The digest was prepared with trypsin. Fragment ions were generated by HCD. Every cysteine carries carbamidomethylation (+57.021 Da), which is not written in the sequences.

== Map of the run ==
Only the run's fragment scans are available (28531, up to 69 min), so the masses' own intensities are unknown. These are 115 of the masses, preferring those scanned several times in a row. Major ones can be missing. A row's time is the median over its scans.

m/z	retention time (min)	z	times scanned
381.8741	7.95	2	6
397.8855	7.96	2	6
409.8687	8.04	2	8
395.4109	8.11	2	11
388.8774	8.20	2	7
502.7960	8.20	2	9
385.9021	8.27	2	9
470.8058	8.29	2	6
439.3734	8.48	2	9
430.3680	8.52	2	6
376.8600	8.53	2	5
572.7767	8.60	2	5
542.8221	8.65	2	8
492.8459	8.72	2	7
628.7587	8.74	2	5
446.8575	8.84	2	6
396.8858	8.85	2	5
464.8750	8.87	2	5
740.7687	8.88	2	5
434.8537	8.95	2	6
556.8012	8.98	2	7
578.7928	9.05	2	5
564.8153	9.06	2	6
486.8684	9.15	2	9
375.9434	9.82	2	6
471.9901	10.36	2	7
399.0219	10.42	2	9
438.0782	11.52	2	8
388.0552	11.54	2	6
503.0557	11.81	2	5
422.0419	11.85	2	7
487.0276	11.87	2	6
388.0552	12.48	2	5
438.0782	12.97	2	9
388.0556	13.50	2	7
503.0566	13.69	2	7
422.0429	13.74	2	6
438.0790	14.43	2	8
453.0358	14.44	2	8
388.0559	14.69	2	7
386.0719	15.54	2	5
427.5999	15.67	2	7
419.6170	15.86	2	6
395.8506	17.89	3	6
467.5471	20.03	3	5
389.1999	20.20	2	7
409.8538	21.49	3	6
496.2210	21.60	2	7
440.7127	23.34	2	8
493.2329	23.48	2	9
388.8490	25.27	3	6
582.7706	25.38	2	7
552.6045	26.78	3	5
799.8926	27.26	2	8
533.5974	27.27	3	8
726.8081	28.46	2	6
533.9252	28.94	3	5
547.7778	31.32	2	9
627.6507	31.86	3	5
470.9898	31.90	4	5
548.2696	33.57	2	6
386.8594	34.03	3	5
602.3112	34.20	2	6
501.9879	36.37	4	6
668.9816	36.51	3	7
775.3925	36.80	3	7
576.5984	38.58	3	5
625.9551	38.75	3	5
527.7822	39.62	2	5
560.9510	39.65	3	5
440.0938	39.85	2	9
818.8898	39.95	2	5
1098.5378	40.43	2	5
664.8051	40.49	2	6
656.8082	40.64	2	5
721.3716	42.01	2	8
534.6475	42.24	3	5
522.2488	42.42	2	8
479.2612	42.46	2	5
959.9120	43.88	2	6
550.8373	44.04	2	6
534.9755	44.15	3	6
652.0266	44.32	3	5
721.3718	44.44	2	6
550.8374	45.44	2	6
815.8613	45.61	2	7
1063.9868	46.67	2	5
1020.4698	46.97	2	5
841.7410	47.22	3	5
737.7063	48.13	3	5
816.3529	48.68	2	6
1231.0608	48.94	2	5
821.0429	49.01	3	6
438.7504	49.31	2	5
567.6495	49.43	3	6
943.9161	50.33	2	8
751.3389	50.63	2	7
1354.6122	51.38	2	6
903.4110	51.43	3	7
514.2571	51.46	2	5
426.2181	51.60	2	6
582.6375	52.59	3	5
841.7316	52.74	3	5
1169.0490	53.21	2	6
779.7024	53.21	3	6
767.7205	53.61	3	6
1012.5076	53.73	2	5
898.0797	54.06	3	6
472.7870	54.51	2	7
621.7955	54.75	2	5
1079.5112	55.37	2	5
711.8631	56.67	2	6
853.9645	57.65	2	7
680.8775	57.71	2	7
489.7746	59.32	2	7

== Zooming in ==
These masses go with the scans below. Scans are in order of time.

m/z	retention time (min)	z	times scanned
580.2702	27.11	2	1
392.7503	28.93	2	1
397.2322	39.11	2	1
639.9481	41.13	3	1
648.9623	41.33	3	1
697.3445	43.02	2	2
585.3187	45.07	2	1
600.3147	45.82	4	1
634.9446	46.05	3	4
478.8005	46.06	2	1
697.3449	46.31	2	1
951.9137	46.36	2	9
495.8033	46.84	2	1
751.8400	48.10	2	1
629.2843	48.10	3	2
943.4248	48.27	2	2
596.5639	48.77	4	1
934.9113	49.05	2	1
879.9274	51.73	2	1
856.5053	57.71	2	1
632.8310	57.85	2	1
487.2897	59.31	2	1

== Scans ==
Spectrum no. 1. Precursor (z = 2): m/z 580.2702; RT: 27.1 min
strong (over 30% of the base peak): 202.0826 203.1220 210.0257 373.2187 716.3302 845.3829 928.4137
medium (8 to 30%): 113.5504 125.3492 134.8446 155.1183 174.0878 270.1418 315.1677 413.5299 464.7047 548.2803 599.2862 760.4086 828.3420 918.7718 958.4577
Fragment assignments: 373.2187 is y(3); 716.3302 is y(6); 845.3829 is y(7); 958.4577 is y(8); 202.0826 is b(2); 315.1677 is b(3); 828.3420 is y(7)-NH3; 174.0878 is a(2)
Interpretation: NSIENNDPTR (90%)

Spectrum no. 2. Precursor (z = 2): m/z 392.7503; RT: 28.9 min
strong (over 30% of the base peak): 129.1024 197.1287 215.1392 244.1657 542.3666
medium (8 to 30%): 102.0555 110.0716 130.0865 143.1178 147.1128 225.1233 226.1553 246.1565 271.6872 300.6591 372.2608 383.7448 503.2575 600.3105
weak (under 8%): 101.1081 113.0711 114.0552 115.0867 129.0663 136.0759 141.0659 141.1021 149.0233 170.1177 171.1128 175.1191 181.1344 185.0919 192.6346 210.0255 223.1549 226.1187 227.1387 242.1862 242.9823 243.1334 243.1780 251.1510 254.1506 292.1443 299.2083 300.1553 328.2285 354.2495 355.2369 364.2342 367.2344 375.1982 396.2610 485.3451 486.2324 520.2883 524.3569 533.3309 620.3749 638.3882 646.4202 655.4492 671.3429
Fragment assignments: 147.1128 is y(1); 244.1657 is y(2); 372.2608 is y(3); 485.3451 is y(4); 243.1780 is y(4)++; 542.3666 is y(5); 271.6872 is y(5)++; 655.4492 is y(6); 328.2285 is y(6)++; 243.1334 is b(2); 300.1553 is b(3); 638.3882 is b(6); 129.1024 is y(1)-H2O; 130.0865 is y(1)-NH3; 226.1553 is y(2)-H2O; 227.1387 is y(2)-NH3; 354.2495 is y(3)-H2O; 355.2369 is y(3)-NH3; 225.1233 is b(2)-H2O; 620.3749 is b(6)-H2O; 102.0555 is a(1); 215.1392 is a(2); 383.7448 is p-H2O++; 143.1178 is internal LG-CO; 171.1128 is internal LG; 242.1862 is internal LK; 299.2083 is internal GLK; 396.2610 is internal GLKP; 101.1081 is immonium K
Interpretation: ELGLKPK (99%)

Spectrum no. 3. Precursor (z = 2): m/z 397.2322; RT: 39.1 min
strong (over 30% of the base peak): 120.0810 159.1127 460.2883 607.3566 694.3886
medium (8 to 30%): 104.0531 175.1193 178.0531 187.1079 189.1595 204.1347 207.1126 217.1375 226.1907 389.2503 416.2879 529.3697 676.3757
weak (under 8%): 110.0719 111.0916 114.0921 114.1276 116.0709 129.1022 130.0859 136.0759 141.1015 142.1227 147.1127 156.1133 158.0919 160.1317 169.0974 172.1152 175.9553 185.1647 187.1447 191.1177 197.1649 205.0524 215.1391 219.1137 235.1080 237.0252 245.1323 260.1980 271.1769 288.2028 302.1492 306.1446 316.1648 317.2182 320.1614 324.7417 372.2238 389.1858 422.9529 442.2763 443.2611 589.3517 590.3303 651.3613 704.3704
Fragment assignments: 175.1193 is y(1); 288.2028 is y(2); 389.2503 is y(3); 460.2883 is y(4); 607.3566 is y(5); 694.3886 is y(6); 187.1079 is b(2); 158.0919 is y(1)-NH3; 271.1769 is y(2)-NH3; 372.2238 is y(3)-NH3; 442.2763 is y(4)-H2O; 443.2611 is y(4)-NH3; 589.3517 is y(5)-H2O; 590.3303 is y(5)-NH3; 676.3757 is y(6)-H2O; 169.0974 is b(2)-H2O; 316.1648 is b(3)-H2O; 159.1127 is a(2); 187.1447 is internal TI-CO; 191.1177 is internal FA-CO; 207.1126 is internal SF-CO; 215.1391 is internal TI; 219.1137 is internal FA; 235.1080 is internal SF; 302.1492 is internal FAT-H2O; 306.1446 is internal SFA; 320.1614 is internal FAT; 120.0810 is immonium F
Interpretation: VSFATIR (99%)

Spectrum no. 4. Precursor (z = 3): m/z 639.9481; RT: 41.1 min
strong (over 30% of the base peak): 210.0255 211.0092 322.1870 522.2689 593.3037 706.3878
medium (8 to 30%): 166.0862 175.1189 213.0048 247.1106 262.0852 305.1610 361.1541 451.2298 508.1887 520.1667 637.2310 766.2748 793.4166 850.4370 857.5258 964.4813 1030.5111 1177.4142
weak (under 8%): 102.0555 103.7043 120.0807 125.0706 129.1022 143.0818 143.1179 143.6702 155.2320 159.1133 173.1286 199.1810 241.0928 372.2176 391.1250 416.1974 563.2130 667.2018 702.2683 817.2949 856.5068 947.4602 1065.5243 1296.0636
Fragment assignments: 175.1189 is y(1); 322.1870 is y(2); 451.2298 is y(3); 522.2689 is y(4); 593.3037 is y(5); 706.3878 is y(6); 793.4166 is y(7); 850.4370 is y(8); 964.4813 is y(9); 1065.5243 is y(10); 247.1106 is b(2); 361.1541 is b(3); 508.1887 is b(4); 637.2310 is b(5); 766.2748 is b(6); 305.1610 is y(2)-NH3; 947.4602 is y(9)-NH3; 143.0818 is internal AA; 262.0852 is internal M(+15.99)N; 391.1250 is internal NM(+15.99)E; 520.1667 is internal NM(+15.99)EE; 102.0555 is immonium E; 120.0807 is immonium F
Interpretation: VM(+15.99)NM(+15.99)EESTNGSLAAEFR (99%)

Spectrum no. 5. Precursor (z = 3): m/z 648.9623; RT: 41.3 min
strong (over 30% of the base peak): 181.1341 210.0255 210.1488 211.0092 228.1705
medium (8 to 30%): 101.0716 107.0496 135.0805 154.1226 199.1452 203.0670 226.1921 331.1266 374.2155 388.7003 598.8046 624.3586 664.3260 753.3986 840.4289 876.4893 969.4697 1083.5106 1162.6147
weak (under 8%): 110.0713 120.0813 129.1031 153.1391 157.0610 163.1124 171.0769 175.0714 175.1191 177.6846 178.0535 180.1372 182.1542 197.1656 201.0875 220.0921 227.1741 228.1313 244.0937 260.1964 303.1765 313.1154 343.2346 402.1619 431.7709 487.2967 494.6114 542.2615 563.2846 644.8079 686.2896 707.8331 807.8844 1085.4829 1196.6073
Fragment assignments: 175.1191 is y(1); 303.1765 is y(2); 374.2155 is y(3); 487.2967 is y(4); 624.3586 is y(5); 753.3986 is y(6); 840.4289 is y(7); 969.4697 is y(8); 1083.5106 is y(9); 542.2615 is y(9)++; 1196.6073 is y(10); 598.8046 is y(10)++; 664.3260 is y(11)++; 707.8331 is y(12)++; 807.8844 is y(14)++; 203.0670 is b(2); 331.1266 is b(3); 402.1619 is b(4); 313.1154 is b(3)-H2O; 175.0714 is a(2); 101.0716 is immonium Q; 110.0713 is immonium H
Interpretation: SDQAESMLNESEHIAQR (99%)

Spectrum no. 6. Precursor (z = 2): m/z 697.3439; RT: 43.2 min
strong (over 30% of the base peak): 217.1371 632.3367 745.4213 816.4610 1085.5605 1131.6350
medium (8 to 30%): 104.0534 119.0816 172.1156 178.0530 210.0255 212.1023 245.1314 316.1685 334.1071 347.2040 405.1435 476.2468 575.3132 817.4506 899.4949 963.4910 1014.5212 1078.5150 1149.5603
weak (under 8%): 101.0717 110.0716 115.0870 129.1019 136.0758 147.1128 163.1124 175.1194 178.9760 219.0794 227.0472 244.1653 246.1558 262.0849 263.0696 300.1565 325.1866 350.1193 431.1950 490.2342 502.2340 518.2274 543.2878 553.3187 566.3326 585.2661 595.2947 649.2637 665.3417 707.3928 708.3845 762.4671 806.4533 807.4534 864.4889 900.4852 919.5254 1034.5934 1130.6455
Fragment assignments: 175.1194 is y(1); 246.1558 is y(2); 347.2040 is y(3); 476.2468 is y(4); 575.3132 is y(5); 632.3367 is y(6); 745.4213 is y(7); 816.4610 is y(8); 963.4910 is y(9); 1078.5150 is y(10); 1149.5603 is y(11); 245.1314 is b(2); 316.1685 is b(3); 431.1950 is b(4); 649.2637 is b(6); 899.4949 is y(9)-CH4SO; 1014.5212 is y(10)-CH4SO; 1085.5605 is y(11)-CH4SO; 585.2661 is b(6)-CH4SO; 217.1371 is a(2); 665.3417 is p-CH4SO++; 219.0794 is internal M(+15.99)A; 263.0696 is internal DM(+15.99); 300.1565 is internal LAD; 334.1071 is internal ADM(+15.99); 405.1435 is internal ADM(+15.99)A; 104.0534 is immonium M
Interpretation: MLADM(+15.99)AIGVETAR (99%)

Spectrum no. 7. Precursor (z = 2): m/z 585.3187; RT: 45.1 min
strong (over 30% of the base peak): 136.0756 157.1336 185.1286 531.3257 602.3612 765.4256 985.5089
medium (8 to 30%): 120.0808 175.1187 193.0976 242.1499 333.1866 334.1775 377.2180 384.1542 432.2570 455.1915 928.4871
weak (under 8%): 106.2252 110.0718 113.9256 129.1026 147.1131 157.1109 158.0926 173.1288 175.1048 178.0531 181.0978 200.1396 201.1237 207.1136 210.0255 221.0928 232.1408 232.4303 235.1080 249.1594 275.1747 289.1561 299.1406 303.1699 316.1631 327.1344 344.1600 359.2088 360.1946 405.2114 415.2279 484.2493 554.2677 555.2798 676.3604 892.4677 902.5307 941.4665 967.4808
Fragment assignments: 175.1187 is y(1); 232.1408 is y(2); 333.1866 is y(3); 432.2570 is y(4); 531.3257 is y(5); 602.3612 is y(6); 765.4256 is y(7); 928.4871 is y(8); 985.5089 is y(9); 185.1286 is b(2); 242.1499 is b(3); 405.2114 is b(4); 158.0926 is y(1)-NH3; 316.1631 is y(3)-NH3; 415.2279 is y(4)-NH3; 484.2493 is y(9)-H2O++; 157.1336 is a(2); 377.2180 is a(4); 173.1288 is internal VT-CO; 193.0976 is internal GY-CO; 201.1237 is internal VT; 207.1136 is internal YA-CO; 221.0928 is internal GY; 235.1080 is internal YA; 299.1406 is internal YY-CO; 327.1344 is internal YY; 334.1775 is internal LGY; 384.1542 is internal GYY; 455.1915 is internal GYYA; 136.0756 is immonium Y
Interpretation: ALGYYAVVTGR (99%)

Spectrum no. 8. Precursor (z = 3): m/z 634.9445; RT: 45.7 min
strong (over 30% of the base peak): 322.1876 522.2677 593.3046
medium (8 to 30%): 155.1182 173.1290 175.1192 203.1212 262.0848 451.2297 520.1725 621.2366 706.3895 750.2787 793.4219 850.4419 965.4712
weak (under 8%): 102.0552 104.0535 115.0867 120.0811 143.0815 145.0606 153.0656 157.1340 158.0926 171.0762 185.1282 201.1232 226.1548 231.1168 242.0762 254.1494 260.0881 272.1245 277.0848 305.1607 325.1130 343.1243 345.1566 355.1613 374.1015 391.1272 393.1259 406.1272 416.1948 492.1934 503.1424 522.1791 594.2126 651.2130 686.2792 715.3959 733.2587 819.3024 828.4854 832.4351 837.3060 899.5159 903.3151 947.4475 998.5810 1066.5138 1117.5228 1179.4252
Compared with scan 4, this peptide measures about 15.01 Da lighter. The peaks in common include that scan's y(1), y(2), y(3), y(4), y(5), y(6), y(7) and y(8).
Fragment assignments: 175.1192 is y(1); 322.1876 is y(2); 451.2297 is y(3); 522.2677 is y(4); 593.3046 is y(5); 706.3895 is y(6); 793.4219 is y(7); 850.4419 is y(8); 965.4712 is y(9); 1066.5138 is y(10); 231.1168 is b(2); 345.1566 is b(3); 492.1934 is b(4); 621.2366 is b(5); 750.2787 is b(6); 837.3060 is b(7); 158.0926 is y(1)-NH3; 305.1607 is y(2)-NH3; 832.4351 is y(8)-H2O; 686.2792 is b(6)-CH4SO; 733.2587 is b(6)-NH3; 819.3024 is b(7)-H2O; 1179.4252 is b(11)-H2O; 203.1212 is a(2); 115.0867 is internal AA-CO; 143.0815 is internal AA; 145.0606 is internal GS; 157.1340 is internal LA-CO; 173.1290 is internal SL-CO; 185.1282 is internal LA; 201.1232 is internal SL; 242.0762 is internal N(+0.98)GS-H2O; 260.0881 is internal N(+0.98)GS; 262.0848 is internal NM(+15.99); 272.1245 is internal AAE; 277.0848 is internal M(+15.99)E; 391.1272 is internal NM(+15.99)E; 393.1259 is internal MNM(+15.99); 406.1272 is internal M(+15.99)EE; 520.1725 is internal NM(+15.99)EE; 102.0552 is immonium E; 104.0535 is immonium M; 120.0811 is immonium F
Interpretation: VMNM(+15.99)EESTN(+0.98)GSLAAEFR (98%)

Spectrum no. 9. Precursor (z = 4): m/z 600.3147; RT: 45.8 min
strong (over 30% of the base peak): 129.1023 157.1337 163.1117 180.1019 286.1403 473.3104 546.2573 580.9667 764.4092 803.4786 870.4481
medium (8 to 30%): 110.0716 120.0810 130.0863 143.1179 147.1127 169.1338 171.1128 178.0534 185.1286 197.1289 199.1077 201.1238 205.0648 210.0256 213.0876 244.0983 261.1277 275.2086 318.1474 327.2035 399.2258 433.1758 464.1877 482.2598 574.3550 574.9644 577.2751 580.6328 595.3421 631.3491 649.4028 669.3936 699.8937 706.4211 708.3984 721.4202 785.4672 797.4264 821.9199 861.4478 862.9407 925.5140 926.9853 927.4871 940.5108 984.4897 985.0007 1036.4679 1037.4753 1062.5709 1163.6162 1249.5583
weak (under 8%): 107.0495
Fragment assignments: 147.1127 is y(1); 275.2086 is y(2); 473.3104 is y(4); 574.3550 is y(5); 721.4202 is y(6); 925.5140 is y(8); 1062.5709 is y(9); 1163.6162 is y(10); 764.4092 is y(14)++; 821.9199 is y(15)++; 870.4481 is y(16)++; 580.6328 is y(16)+++; 926.9853 is y(17)++; 984.4897 is y(18)++; 261.1277 is b(2); 318.1474 is b(3); 546.2573 is b(5); 129.1023 is y(1)-H2O; 130.0863 is y(1)-NH3; 861.4478 is y(16)-H2O++; 197.1289 is b(2)-CH4SO; 482.2598 is b(5)-CH4SO; 595.3421 is b(6)-CH4SO; 286.1403 is internal GLD; 327.2035 is internal PTK; 399.2258 is internal GLDL; 433.1758 is internal M(+15.99)GLD; 464.1877 is internal PDGGH; 577.2751 is internal PDGGHL; 110.0716 is immonium H; 120.0810 is immonium F; 580.9667 is y(16)+++ isotope; 927.4871 is y(17)++ isotope
Interpretation: IM(+15.99)GLDLPDGGHLTHGFFTPTKK (90%)

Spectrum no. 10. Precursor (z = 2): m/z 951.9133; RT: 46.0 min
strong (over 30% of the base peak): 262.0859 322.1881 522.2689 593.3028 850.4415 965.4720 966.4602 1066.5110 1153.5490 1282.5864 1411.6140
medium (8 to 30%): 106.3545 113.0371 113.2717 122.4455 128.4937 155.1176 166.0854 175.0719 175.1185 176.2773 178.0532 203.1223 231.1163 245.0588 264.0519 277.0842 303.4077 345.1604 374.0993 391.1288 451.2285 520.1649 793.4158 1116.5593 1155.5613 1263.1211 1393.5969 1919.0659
Same neutral mass as scan 8, at another charge and at about the same time. Recurring here: scan 8's y(2), y(3), y(4), y(5), y(7), y(8), y(9) and y(10).
Fragment assignments: 175.1185 is y(1); 322.1881 is y(2); 451.2285 is y(3); 522.2689 is y(4); 593.3028 is y(5); 793.4158 is y(7); 850.4415 is y(8); 965.4720 is y(9); 1066.5110 is y(10); 1153.5490 is y(11); 1282.5864 is y(12); 1411.6140 is y(13); 231.1163 is b(2); 345.1604 is b(3); 1393.5969 is y(13)-H2O; 203.1223 is a(2); 262.0859 is internal NM(+15.99); 277.0842 is internal M(+15.99)E; 391.1288 is internal NM(+15.99)E
Interpretation: VMNM(+15.99)EESTN(+0.98)GSLAAEFR (99%)

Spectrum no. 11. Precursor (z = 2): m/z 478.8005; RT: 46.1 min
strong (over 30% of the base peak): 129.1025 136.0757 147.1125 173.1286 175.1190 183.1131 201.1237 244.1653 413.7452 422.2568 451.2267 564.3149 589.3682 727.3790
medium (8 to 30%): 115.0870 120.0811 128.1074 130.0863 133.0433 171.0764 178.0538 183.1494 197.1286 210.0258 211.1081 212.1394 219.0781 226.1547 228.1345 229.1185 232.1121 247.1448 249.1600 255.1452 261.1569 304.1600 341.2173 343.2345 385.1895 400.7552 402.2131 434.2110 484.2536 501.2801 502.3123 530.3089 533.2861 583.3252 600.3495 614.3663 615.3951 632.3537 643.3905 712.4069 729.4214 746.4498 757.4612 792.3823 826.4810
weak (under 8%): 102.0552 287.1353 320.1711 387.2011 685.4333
Fragment assignments: 147.1125 is y(1); 244.1653 is y(2); 343.2345 is y(3); 589.3682 is y(5); 746.4498 is y(6); 422.2568 is y(7)++; 614.3663 is b(5); 129.1025 is y(1)-H2O; 130.0863 is y(1)-NH3; 226.1547 is y(2)-H2O; 729.4214 is y(6)-NH3; 826.4810 is y(7)-NH3; 413.7452 is y(7)-NH3++; 183.1494 is a(2); 402.2131 is internal PR(+0.98)F; 501.2801 is internal PR(+0.98)FV; 600.3495 is internal PR(+0.98)FVV; 120.0811 is immonium F
Interpretation: LPR(+0.98)FVVPK (90%)

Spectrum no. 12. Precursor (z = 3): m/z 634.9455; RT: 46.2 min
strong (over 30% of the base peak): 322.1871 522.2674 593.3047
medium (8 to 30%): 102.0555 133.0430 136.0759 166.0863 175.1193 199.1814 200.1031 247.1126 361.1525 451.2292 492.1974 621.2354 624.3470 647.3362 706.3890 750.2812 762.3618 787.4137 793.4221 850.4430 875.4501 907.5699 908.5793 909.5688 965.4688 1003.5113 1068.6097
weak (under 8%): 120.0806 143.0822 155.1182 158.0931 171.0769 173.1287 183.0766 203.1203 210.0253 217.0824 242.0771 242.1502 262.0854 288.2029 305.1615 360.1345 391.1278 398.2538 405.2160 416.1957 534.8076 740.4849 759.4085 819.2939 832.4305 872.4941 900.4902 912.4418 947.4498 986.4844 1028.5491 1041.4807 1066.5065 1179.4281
Same neutral mass as scan 10, at another charge and at about the same time. A modification may sit on another residue here, which would move the fragments between the two sites. Shared peaks include that scan's y(1), y(2), y(3), y(4), y(5), y(7), y(8) and y(9).
Fragment assignments: 175.1193 is y(1); 322.1871 is y(2); 451.2292 is y(3); 522.2674 is y(4); 593.3047 is y(5); 706.3890 is y(6); 793.4221 is y(7); 850.4430 is y(8); 965.4688 is y(9); 247.1126 is b(2); 361.1525 is b(3); 492.1974 is b(4); 621.2354 is b(5); 750.2812 is b(6); 158.0931 is y(1)-NH3; 305.1615 is y(2)-NH3; 832.4305 is y(8)-H2O; 947.4498 is y(9)-H2O; 819.2939 is b(7)-H2O; 1179.4281 is b(11)-H2O; 143.0822 is internal AA; 217.0824 is internal ES; 262.0854 is internal M(+15.99)N; 102.0555 is immonium E; 120.0806 is immonium F
Interpretation: VM(+15.99)NMEESTN(+0.98)GSLAAEFR (98%)

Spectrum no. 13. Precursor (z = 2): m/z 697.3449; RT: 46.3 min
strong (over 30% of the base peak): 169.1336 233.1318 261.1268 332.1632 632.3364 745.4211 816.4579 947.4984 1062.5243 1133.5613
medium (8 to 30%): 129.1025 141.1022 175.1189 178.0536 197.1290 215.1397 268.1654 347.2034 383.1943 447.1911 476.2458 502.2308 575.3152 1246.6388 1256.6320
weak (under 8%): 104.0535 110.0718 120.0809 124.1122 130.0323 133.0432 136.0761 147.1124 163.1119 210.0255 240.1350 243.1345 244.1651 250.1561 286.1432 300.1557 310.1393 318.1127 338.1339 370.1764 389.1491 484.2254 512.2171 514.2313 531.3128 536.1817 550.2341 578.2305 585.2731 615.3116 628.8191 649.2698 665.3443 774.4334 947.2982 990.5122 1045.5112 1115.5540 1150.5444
Same precursor as scan 6, but 3 min later. A modification may sit on another residue here, which would move the fragments between the two sites. Recurring here: scan 6's b(6), y(1), y(3), y(4), y(5), y(6), y(7) and y(8).
Fragment assignments: 175.1189 is y(1); 347.2034 is y(3); 476.2458 is y(4); 575.3152 is y(5); 632.3364 is y(6); 745.4211 is y(7); 816.4579 is y(8); 947.4984 is y(9); 1062.5243 is y(10); 1133.5613 is y(11); 1246.6388 is y(12); 261.1268 is b(2); 332.1632 is b(3); 447.1911 is b(4); 578.2305 is b(5); 649.2698 is b(6); 615.3116 is y(6)-NH3; 1115.5540 is y(11)-H2O; 197.1290 is b(2)-CH4SO; 268.1654 is b(3)-CH4SO; 383.1943 is b(4)-CH4SO; 514.2313 is b(5)-CH4SO; 585.2731 is b(6)-CH4SO; 233.1318 is a(2); 550.2341 is a(5); 665.3443 is p-CH4SO++; 300.1557 is internal LAD; 318.1127 is internal ADM; 389.1491 is internal ADMA; 104.0535 is immonium M
Interpretation: M(+15.99)LADMAIGVETAR (99%)

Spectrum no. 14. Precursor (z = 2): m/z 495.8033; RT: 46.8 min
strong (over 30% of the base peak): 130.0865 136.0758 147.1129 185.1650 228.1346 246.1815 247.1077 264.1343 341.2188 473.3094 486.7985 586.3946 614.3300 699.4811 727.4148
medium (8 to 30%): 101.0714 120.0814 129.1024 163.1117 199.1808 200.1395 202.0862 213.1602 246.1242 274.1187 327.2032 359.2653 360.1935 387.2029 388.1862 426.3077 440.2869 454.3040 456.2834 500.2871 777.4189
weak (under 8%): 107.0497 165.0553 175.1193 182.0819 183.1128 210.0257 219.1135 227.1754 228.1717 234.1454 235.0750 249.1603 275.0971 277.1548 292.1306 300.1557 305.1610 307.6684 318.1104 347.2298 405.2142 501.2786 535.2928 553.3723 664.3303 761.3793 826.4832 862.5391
Fragment assignments: 147.1129 is y(1); 246.1815 is y(2); 359.2653 is y(3); 473.3094 is y(4); 586.3946 is y(5); 699.4811 is y(6); 862.5391 is y(7); 292.1306 is b(2); 405.2142 is b(3); 129.1024 is y(1)-H2O; 130.0865 is y(1)-NH3; 228.1717 is y(2)-H2O; 456.2834 is y(4)-NH3; 274.1187 is b(2)-H2O; 387.2029 is b(3)-H2O; 388.1862 is b(3)-NH3; 500.2871 is b(4)-H2O; 501.2786 is b(4)-NH3; 614.3300 is b(5)-H2O; 727.4148 is b(6)-H2O; 826.4832 is b(7)-H2O; 101.0714 is a(1); 264.1343 is a(2); 486.7985 is p-H2O++; 185.1650 is internal IV-CO; 199.1808 is internal IL-CO; 200.1395 is internal LN-CO; 213.1602 is internal IV; 227.1754 is internal IL; 228.1346 is internal LN; 249.1603 is internal YI-CO; 277.1548 is internal YI; 327.2032 is internal NIV; 341.2188 is internal ILN; 440.2869 is internal LNIV; 454.3040 is internal ILNI; 136.0758 is immonium Y
Interpretation: QYILNIVK (99%)

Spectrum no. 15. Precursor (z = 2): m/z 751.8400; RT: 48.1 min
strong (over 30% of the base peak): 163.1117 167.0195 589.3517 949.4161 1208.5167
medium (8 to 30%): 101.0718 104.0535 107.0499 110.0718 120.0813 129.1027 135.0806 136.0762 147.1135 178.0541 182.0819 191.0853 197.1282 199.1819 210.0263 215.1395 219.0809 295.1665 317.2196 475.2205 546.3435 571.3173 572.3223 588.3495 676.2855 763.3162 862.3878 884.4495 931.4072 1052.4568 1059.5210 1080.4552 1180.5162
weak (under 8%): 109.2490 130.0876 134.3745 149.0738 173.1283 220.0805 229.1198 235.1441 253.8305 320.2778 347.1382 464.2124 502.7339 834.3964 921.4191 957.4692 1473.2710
Fragment assignments: 182.0819 is y(1); 295.1665 is y(2); 464.2124 is b(3); 676.2855 is b(5); 763.3162 is b(6); 862.3878 is b(7); 949.4161 is b(8); 475.2205 is b(8)++; 1080.4552 is b(9); 1208.5167 is b(10); 931.4072 is b(8)-H2O; 834.3964 is a(7); 921.4191 is a(8); 1180.5162 is a(10); 347.1382 is internal SMQ; 101.0718 is immonium Q; 104.0535 is immonium M; 120.0813 is immonium F; 136.0762 is immonium Y
Interpretation: FCRPDSVSMQLY (99%)

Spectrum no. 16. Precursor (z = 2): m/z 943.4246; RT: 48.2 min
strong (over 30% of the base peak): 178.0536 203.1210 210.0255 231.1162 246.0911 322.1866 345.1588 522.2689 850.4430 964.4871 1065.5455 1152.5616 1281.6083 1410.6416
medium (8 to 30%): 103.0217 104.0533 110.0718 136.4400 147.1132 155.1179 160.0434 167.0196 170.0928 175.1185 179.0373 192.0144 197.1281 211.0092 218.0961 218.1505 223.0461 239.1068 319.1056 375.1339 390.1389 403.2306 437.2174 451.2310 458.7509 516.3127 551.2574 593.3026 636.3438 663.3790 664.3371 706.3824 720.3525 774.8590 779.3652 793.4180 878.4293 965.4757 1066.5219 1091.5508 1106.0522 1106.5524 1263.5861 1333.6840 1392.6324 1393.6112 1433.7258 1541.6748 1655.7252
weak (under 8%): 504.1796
Compared with scan 4, this peptide measures about 31.99 Da lighter. Shared peaks include that scan's y(3), y(4), y(5), y(6), y(7), y(8), y(9) and y(10).
Fragment assignments: 175.1185 is y(1); 322.1866 is y(2); 451.2310 is y(3); 522.2689 is y(4); 593.3026 is y(5); 706.3824 is y(6); 793.4180 is y(7); 850.4430 is y(8); 964.4871 is y(9); 1065.5455 is y(10); 1152.5616 is y(11); 1281.6083 is y(12); 1410.6416 is y(13); 1541.6748 is y(14); 1655.7252 is y(15); 231.1162 is b(2); 345.1588 is b(3); 1263.5861 is y(12)-H2O; 1392.6324 is y(13)-H2O; 1393.6112 is y(13)-NH3; 203.1210 is a(2); 218.0961 is internal MN-CO; 246.0911 is internal MN; 375.1339 is internal NME; 104.0533 is immonium M
Interpretation: VMNMEESTNGSLAAEFR (99%)

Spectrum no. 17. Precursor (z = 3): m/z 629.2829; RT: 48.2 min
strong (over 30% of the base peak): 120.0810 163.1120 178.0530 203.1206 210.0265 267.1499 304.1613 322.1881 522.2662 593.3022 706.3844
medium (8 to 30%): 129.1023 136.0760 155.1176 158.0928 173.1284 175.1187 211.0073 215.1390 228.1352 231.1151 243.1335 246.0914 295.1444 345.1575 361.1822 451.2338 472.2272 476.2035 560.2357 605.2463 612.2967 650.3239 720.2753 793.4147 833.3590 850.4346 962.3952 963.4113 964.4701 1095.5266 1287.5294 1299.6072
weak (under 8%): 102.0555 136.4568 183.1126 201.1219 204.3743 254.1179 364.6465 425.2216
The same neutral mass as scan 16, in a different charge state and at about the same time. The peaks in common include scan 16's y(2), y(3), y(4), y(5), y(6), y(7), y(8) and y(9).
Fragment assignments: 175.1187 is y(1); 322.1881 is y(2); 451.2338 is y(3); 522.2662 is y(4); 593.3022 is y(5); 706.3844 is y(6); 793.4147 is y(7); 850.4346 is y(8); 964.4701 is y(9); 231.1151 is b(2); 345.1575 is b(3); 476.2035 is b(4); 605.2463 is b(5); 158.0928 is y(1)-NH3; 203.1206 is a(2); 173.1284 is internal SL-CO; 183.1126 is internal SL-H2O; 201.1219 is internal SL; 246.0914 is internal MN; 102.0555 is immonium E; 120.0810 is immonium F
Interpretation: VMNMEESTNGSLAAEFR (99%)

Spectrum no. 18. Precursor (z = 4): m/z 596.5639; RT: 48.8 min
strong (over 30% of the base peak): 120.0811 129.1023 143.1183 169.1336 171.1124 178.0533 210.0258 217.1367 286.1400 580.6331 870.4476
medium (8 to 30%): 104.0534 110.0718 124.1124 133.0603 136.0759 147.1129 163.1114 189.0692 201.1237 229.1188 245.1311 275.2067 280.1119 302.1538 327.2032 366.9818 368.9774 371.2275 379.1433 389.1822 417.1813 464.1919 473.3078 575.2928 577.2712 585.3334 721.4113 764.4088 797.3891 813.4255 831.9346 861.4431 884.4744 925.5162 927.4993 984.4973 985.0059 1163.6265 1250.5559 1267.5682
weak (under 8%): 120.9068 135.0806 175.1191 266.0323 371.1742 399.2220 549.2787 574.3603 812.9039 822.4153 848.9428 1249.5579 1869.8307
Fragment assignments: 147.1129 is y(1); 275.2067 is y(2); 473.3078 is y(4); 574.3603 is y(5); 925.5162 is y(8); 1163.6265 is y(10); 764.4088 is y(14)++; 870.4476 is y(16)++; 580.6331 is y(16)+++; 984.4973 is y(18)++; 245.1311 is b(2); 302.1538 is b(3); 129.1023 is y(1)-H2O; 861.4431 is y(16)-H2O++; 217.1367 is a(2); 286.1400 is internal GLD; 327.2032 is internal PTK; 399.2220 is internal GLDL; 417.1813 is internal MGLD; 464.1919 is internal PDGGH; 577.2712 is internal PDGGHL; 104.0534 is immonium M; 110.0718 is immonium H; 120.0811 is immonium F; 985.0059 is y(18)++ isotope
Interpretation: IMGLDLPDGGHLTHGFFTPTKK picked at isotope +1 (99%)

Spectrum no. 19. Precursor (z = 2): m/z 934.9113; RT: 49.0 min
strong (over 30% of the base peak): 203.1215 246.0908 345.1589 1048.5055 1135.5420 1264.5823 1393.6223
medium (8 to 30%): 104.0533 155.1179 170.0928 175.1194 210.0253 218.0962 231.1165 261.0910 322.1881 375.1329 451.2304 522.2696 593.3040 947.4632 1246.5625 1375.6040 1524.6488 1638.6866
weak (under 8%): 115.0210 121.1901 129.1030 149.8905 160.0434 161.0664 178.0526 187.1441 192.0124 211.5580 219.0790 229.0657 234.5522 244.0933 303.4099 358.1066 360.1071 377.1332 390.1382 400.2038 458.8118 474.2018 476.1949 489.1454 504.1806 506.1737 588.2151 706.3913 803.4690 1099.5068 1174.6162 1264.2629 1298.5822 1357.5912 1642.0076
Against scan 17, the neutral mass is about 17.02 Da lighter. The peaks in common include scan 17's b(3), b(4), y(1), y(2), y(3), y(4), y(5) and y(6). Shifted by that mass: scan 17's y(9) to 947.4632.
Fragment assignments: 175.1194 is y(1); 322.1881 is y(2); 451.2304 is y(3); 522.2696 is y(4); 593.3040 is y(5); 706.3913 is y(6); 947.4632 is y(9); 1048.5055 is y(10); 1135.5420 is y(11); 1264.5823 is y(12); 1393.6223 is y(13); 1524.6488 is y(14); 231.1165 is b(2); 345.1589 is b(3); 476.1949 is b(4); 1246.5625 is y(12)-H2O; 1375.6040 is y(13)-H2O; 588.2151 is b(5)-NH3; 203.1215 is a(2); 218.0962 is internal MN-CO; 246.0908 is internal MN; 261.0910 is internal ME; 375.1329 is internal NME; 377.1332 is internal MNM; 506.1737 is internal MNME; 104.0533 is immonium M
Interpretation: VMNMEESTN(-17.03)GSLAAEFR (70%) / another sequence or form (30%)

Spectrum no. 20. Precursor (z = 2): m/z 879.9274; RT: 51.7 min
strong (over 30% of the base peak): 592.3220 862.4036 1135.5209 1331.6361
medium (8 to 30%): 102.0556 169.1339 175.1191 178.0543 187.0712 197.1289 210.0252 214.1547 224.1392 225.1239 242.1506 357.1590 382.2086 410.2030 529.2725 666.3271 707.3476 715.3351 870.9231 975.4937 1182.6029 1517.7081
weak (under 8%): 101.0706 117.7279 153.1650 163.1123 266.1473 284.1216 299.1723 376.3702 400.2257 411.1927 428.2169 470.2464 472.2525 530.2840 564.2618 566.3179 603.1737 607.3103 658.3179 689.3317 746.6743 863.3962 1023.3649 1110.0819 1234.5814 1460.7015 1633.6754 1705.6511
Fragment assignments: 175.1191 is y(1); 472.2525 is y(4); 529.2725 is y(5); 658.3179 is y(6); 715.3351 is y(7); 862.4036 is y(8); 975.4937 is y(9); 1135.5209 is y(10); 1234.5814 is y(11); 1331.6361 is y(12); 666.3271 is y(12)++; 1460.7015 is y(13); 1517.7081 is y(14); 242.1506 is b(2); 299.1723 is b(3); 428.2169 is b(4); 224.1392 is b(2)-H2O; 225.1239 is b(2)-NH3; 410.2030 is b(4)-H2O; 411.1927 is b(4)-NH3; 607.3103 is b(6)-NH3; 101.0706 is a(1); 214.1547 is a(2); 870.9231 is p-H2O++; 169.1339 is internal PV-CO; 187.0712 is internal GE; 197.1289 is internal PV; 357.1590 is internal PVC; 470.2464 is internal PVCL; 102.0556 is immonium E
Interpretation: QLGEPVCLFGEGPAER (99%)

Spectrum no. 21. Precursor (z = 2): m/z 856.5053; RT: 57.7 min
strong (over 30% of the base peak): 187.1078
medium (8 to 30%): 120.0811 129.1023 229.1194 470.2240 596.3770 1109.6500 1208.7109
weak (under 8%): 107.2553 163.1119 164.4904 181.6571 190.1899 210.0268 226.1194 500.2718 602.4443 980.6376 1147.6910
Fragment assignments: 187.1078 is y(2); 229.1194 is b(2); 500.2718 is b(5); 1109.6500 is b(11); 1208.7109 is b(12); 120.0811 is immonium F
Interpretation: VETGILKPGTIVVFAPA (85%) / another sequence or form (15%)

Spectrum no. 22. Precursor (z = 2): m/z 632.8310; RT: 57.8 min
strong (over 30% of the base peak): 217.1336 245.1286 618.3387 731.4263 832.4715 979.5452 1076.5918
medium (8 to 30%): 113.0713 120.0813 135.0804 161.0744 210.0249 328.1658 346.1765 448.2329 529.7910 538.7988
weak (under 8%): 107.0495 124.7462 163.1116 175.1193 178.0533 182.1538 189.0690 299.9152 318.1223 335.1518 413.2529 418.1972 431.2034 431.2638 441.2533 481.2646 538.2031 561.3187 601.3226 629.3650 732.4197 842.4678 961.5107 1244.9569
Fragment assignments: 175.1193 is y(1); 335.1518 is y(2); 448.2329 is y(3); 561.3187 is y(4); 618.3387 is y(5); 731.4263 is y(6); 832.4715 is y(7); 979.5452 is y(8); 1076.5918 is y(9); 538.7988 is y(9)++; 189.0690 is b(2); 318.1223 is y(2)-NH3; 431.2034 is y(3)-NH3; 481.2646 is y(8)-H2O++; 529.7910 is y(9)-H2O++; 161.0744 is a(2); 217.1336 is internal PF-CO; 245.1286 is internal PF; 328.1658 is internal PFT-H2O; 346.1765 is internal PFT; 629.3650 is internal PFTLGL; 120.0813 is immonium F
Interpretation: GMPFTLGLICR (99%)

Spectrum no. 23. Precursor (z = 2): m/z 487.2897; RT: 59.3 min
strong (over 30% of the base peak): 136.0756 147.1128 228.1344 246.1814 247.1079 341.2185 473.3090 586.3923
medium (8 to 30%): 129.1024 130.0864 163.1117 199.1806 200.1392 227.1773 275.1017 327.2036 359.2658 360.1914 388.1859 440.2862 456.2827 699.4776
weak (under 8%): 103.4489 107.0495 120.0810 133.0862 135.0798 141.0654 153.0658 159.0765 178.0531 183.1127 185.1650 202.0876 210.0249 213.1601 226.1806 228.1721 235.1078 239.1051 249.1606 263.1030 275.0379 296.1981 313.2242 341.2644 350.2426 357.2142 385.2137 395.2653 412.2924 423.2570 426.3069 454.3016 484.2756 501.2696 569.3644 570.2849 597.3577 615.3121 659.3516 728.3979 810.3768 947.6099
Against scan 14, this peptide measures about 17.03 Da lighter. Recurring here: that scan's y(1), y(2), y(3), y(4), y(5) and y(6). Moved by the same mass: that scan's b(2) to 275.1017, b(3) to 388.1859.
Fragment assignments: 147.1128 is y(1); 246.1814 is y(2); 359.2658 is y(3); 473.3090 is y(4); 586.3923 is y(5); 699.4776 is y(6); 350.2426 is y(6)++; 275.1017 is b(2); 388.1859 is b(3); 501.2696 is b(4); 615.3121 is b(5); 728.3979 is b(6); 129.1024 is y(1)-H2O; 130.0864 is y(1)-NH3; 228.1721 is y(2)-H2O; 456.2827 is y(4)-NH3; 569.3644 is y(5)-NH3; 423.2570 is y(7)-NH3++; 247.1079 is a(2); 360.1914 is a(3); 185.1650 is internal IV-CO; 199.1806 is internal IL-CO; 200.1392 is internal LN-CO; 213.1601 is internal IV; 227.1773 is internal IL; 228.1344 is internal LN; 327.2036 is internal NIV; 341.2185 is internal ILN; 440.2862 is internal LNIV; 454.3016 is internal ILNI; 136.0756 is immonium Y
Interpretation: (-17.03)-QYILNIVK (99%)

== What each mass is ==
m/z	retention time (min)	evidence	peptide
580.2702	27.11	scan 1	NSIENNDPTR
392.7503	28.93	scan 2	ELGLKPK
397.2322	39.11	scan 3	VSFATIR
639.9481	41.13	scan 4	VM(+15.99)NM(+15.99)EESTNGSLAAEFR
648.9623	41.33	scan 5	SDQAESMLNESEHIAQR
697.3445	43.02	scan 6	MLADM(+15.99)AIGVETAR
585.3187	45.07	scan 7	ALGYYAVVTGR
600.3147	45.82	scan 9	IM(+15.99)GLDLPDGGHLTHGFFTPTKK
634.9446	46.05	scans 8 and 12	VMNM(+15.99)EESTN(+0.98)GSLAAEFR
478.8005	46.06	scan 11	LPR(+0.98)FVVPK
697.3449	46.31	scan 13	M(+15.99)LADMAIGVETAR
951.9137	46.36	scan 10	VMNM(+15.99)EESTN(+0.98)GSLAAEFR
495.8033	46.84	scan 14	QYILNIVK
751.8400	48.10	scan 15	FCRPDSVSMQLY
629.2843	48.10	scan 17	VMNMEESTNGSLAAEFR
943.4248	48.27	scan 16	VMNMEESTNGSLAAEFR
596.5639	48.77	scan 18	IMGLDLPDGGHLTHGFFTPTKK picked at isotope +1
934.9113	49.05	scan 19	VMNMEESTN(-17.03)GSLAAEFR (uncertain)
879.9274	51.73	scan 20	QLGEPVCLFGEGPAER
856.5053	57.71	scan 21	VETGILKPGTIVVFAPA
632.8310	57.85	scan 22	GMPFTLGLICR
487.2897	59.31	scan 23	(-17.03)-QYILNIVK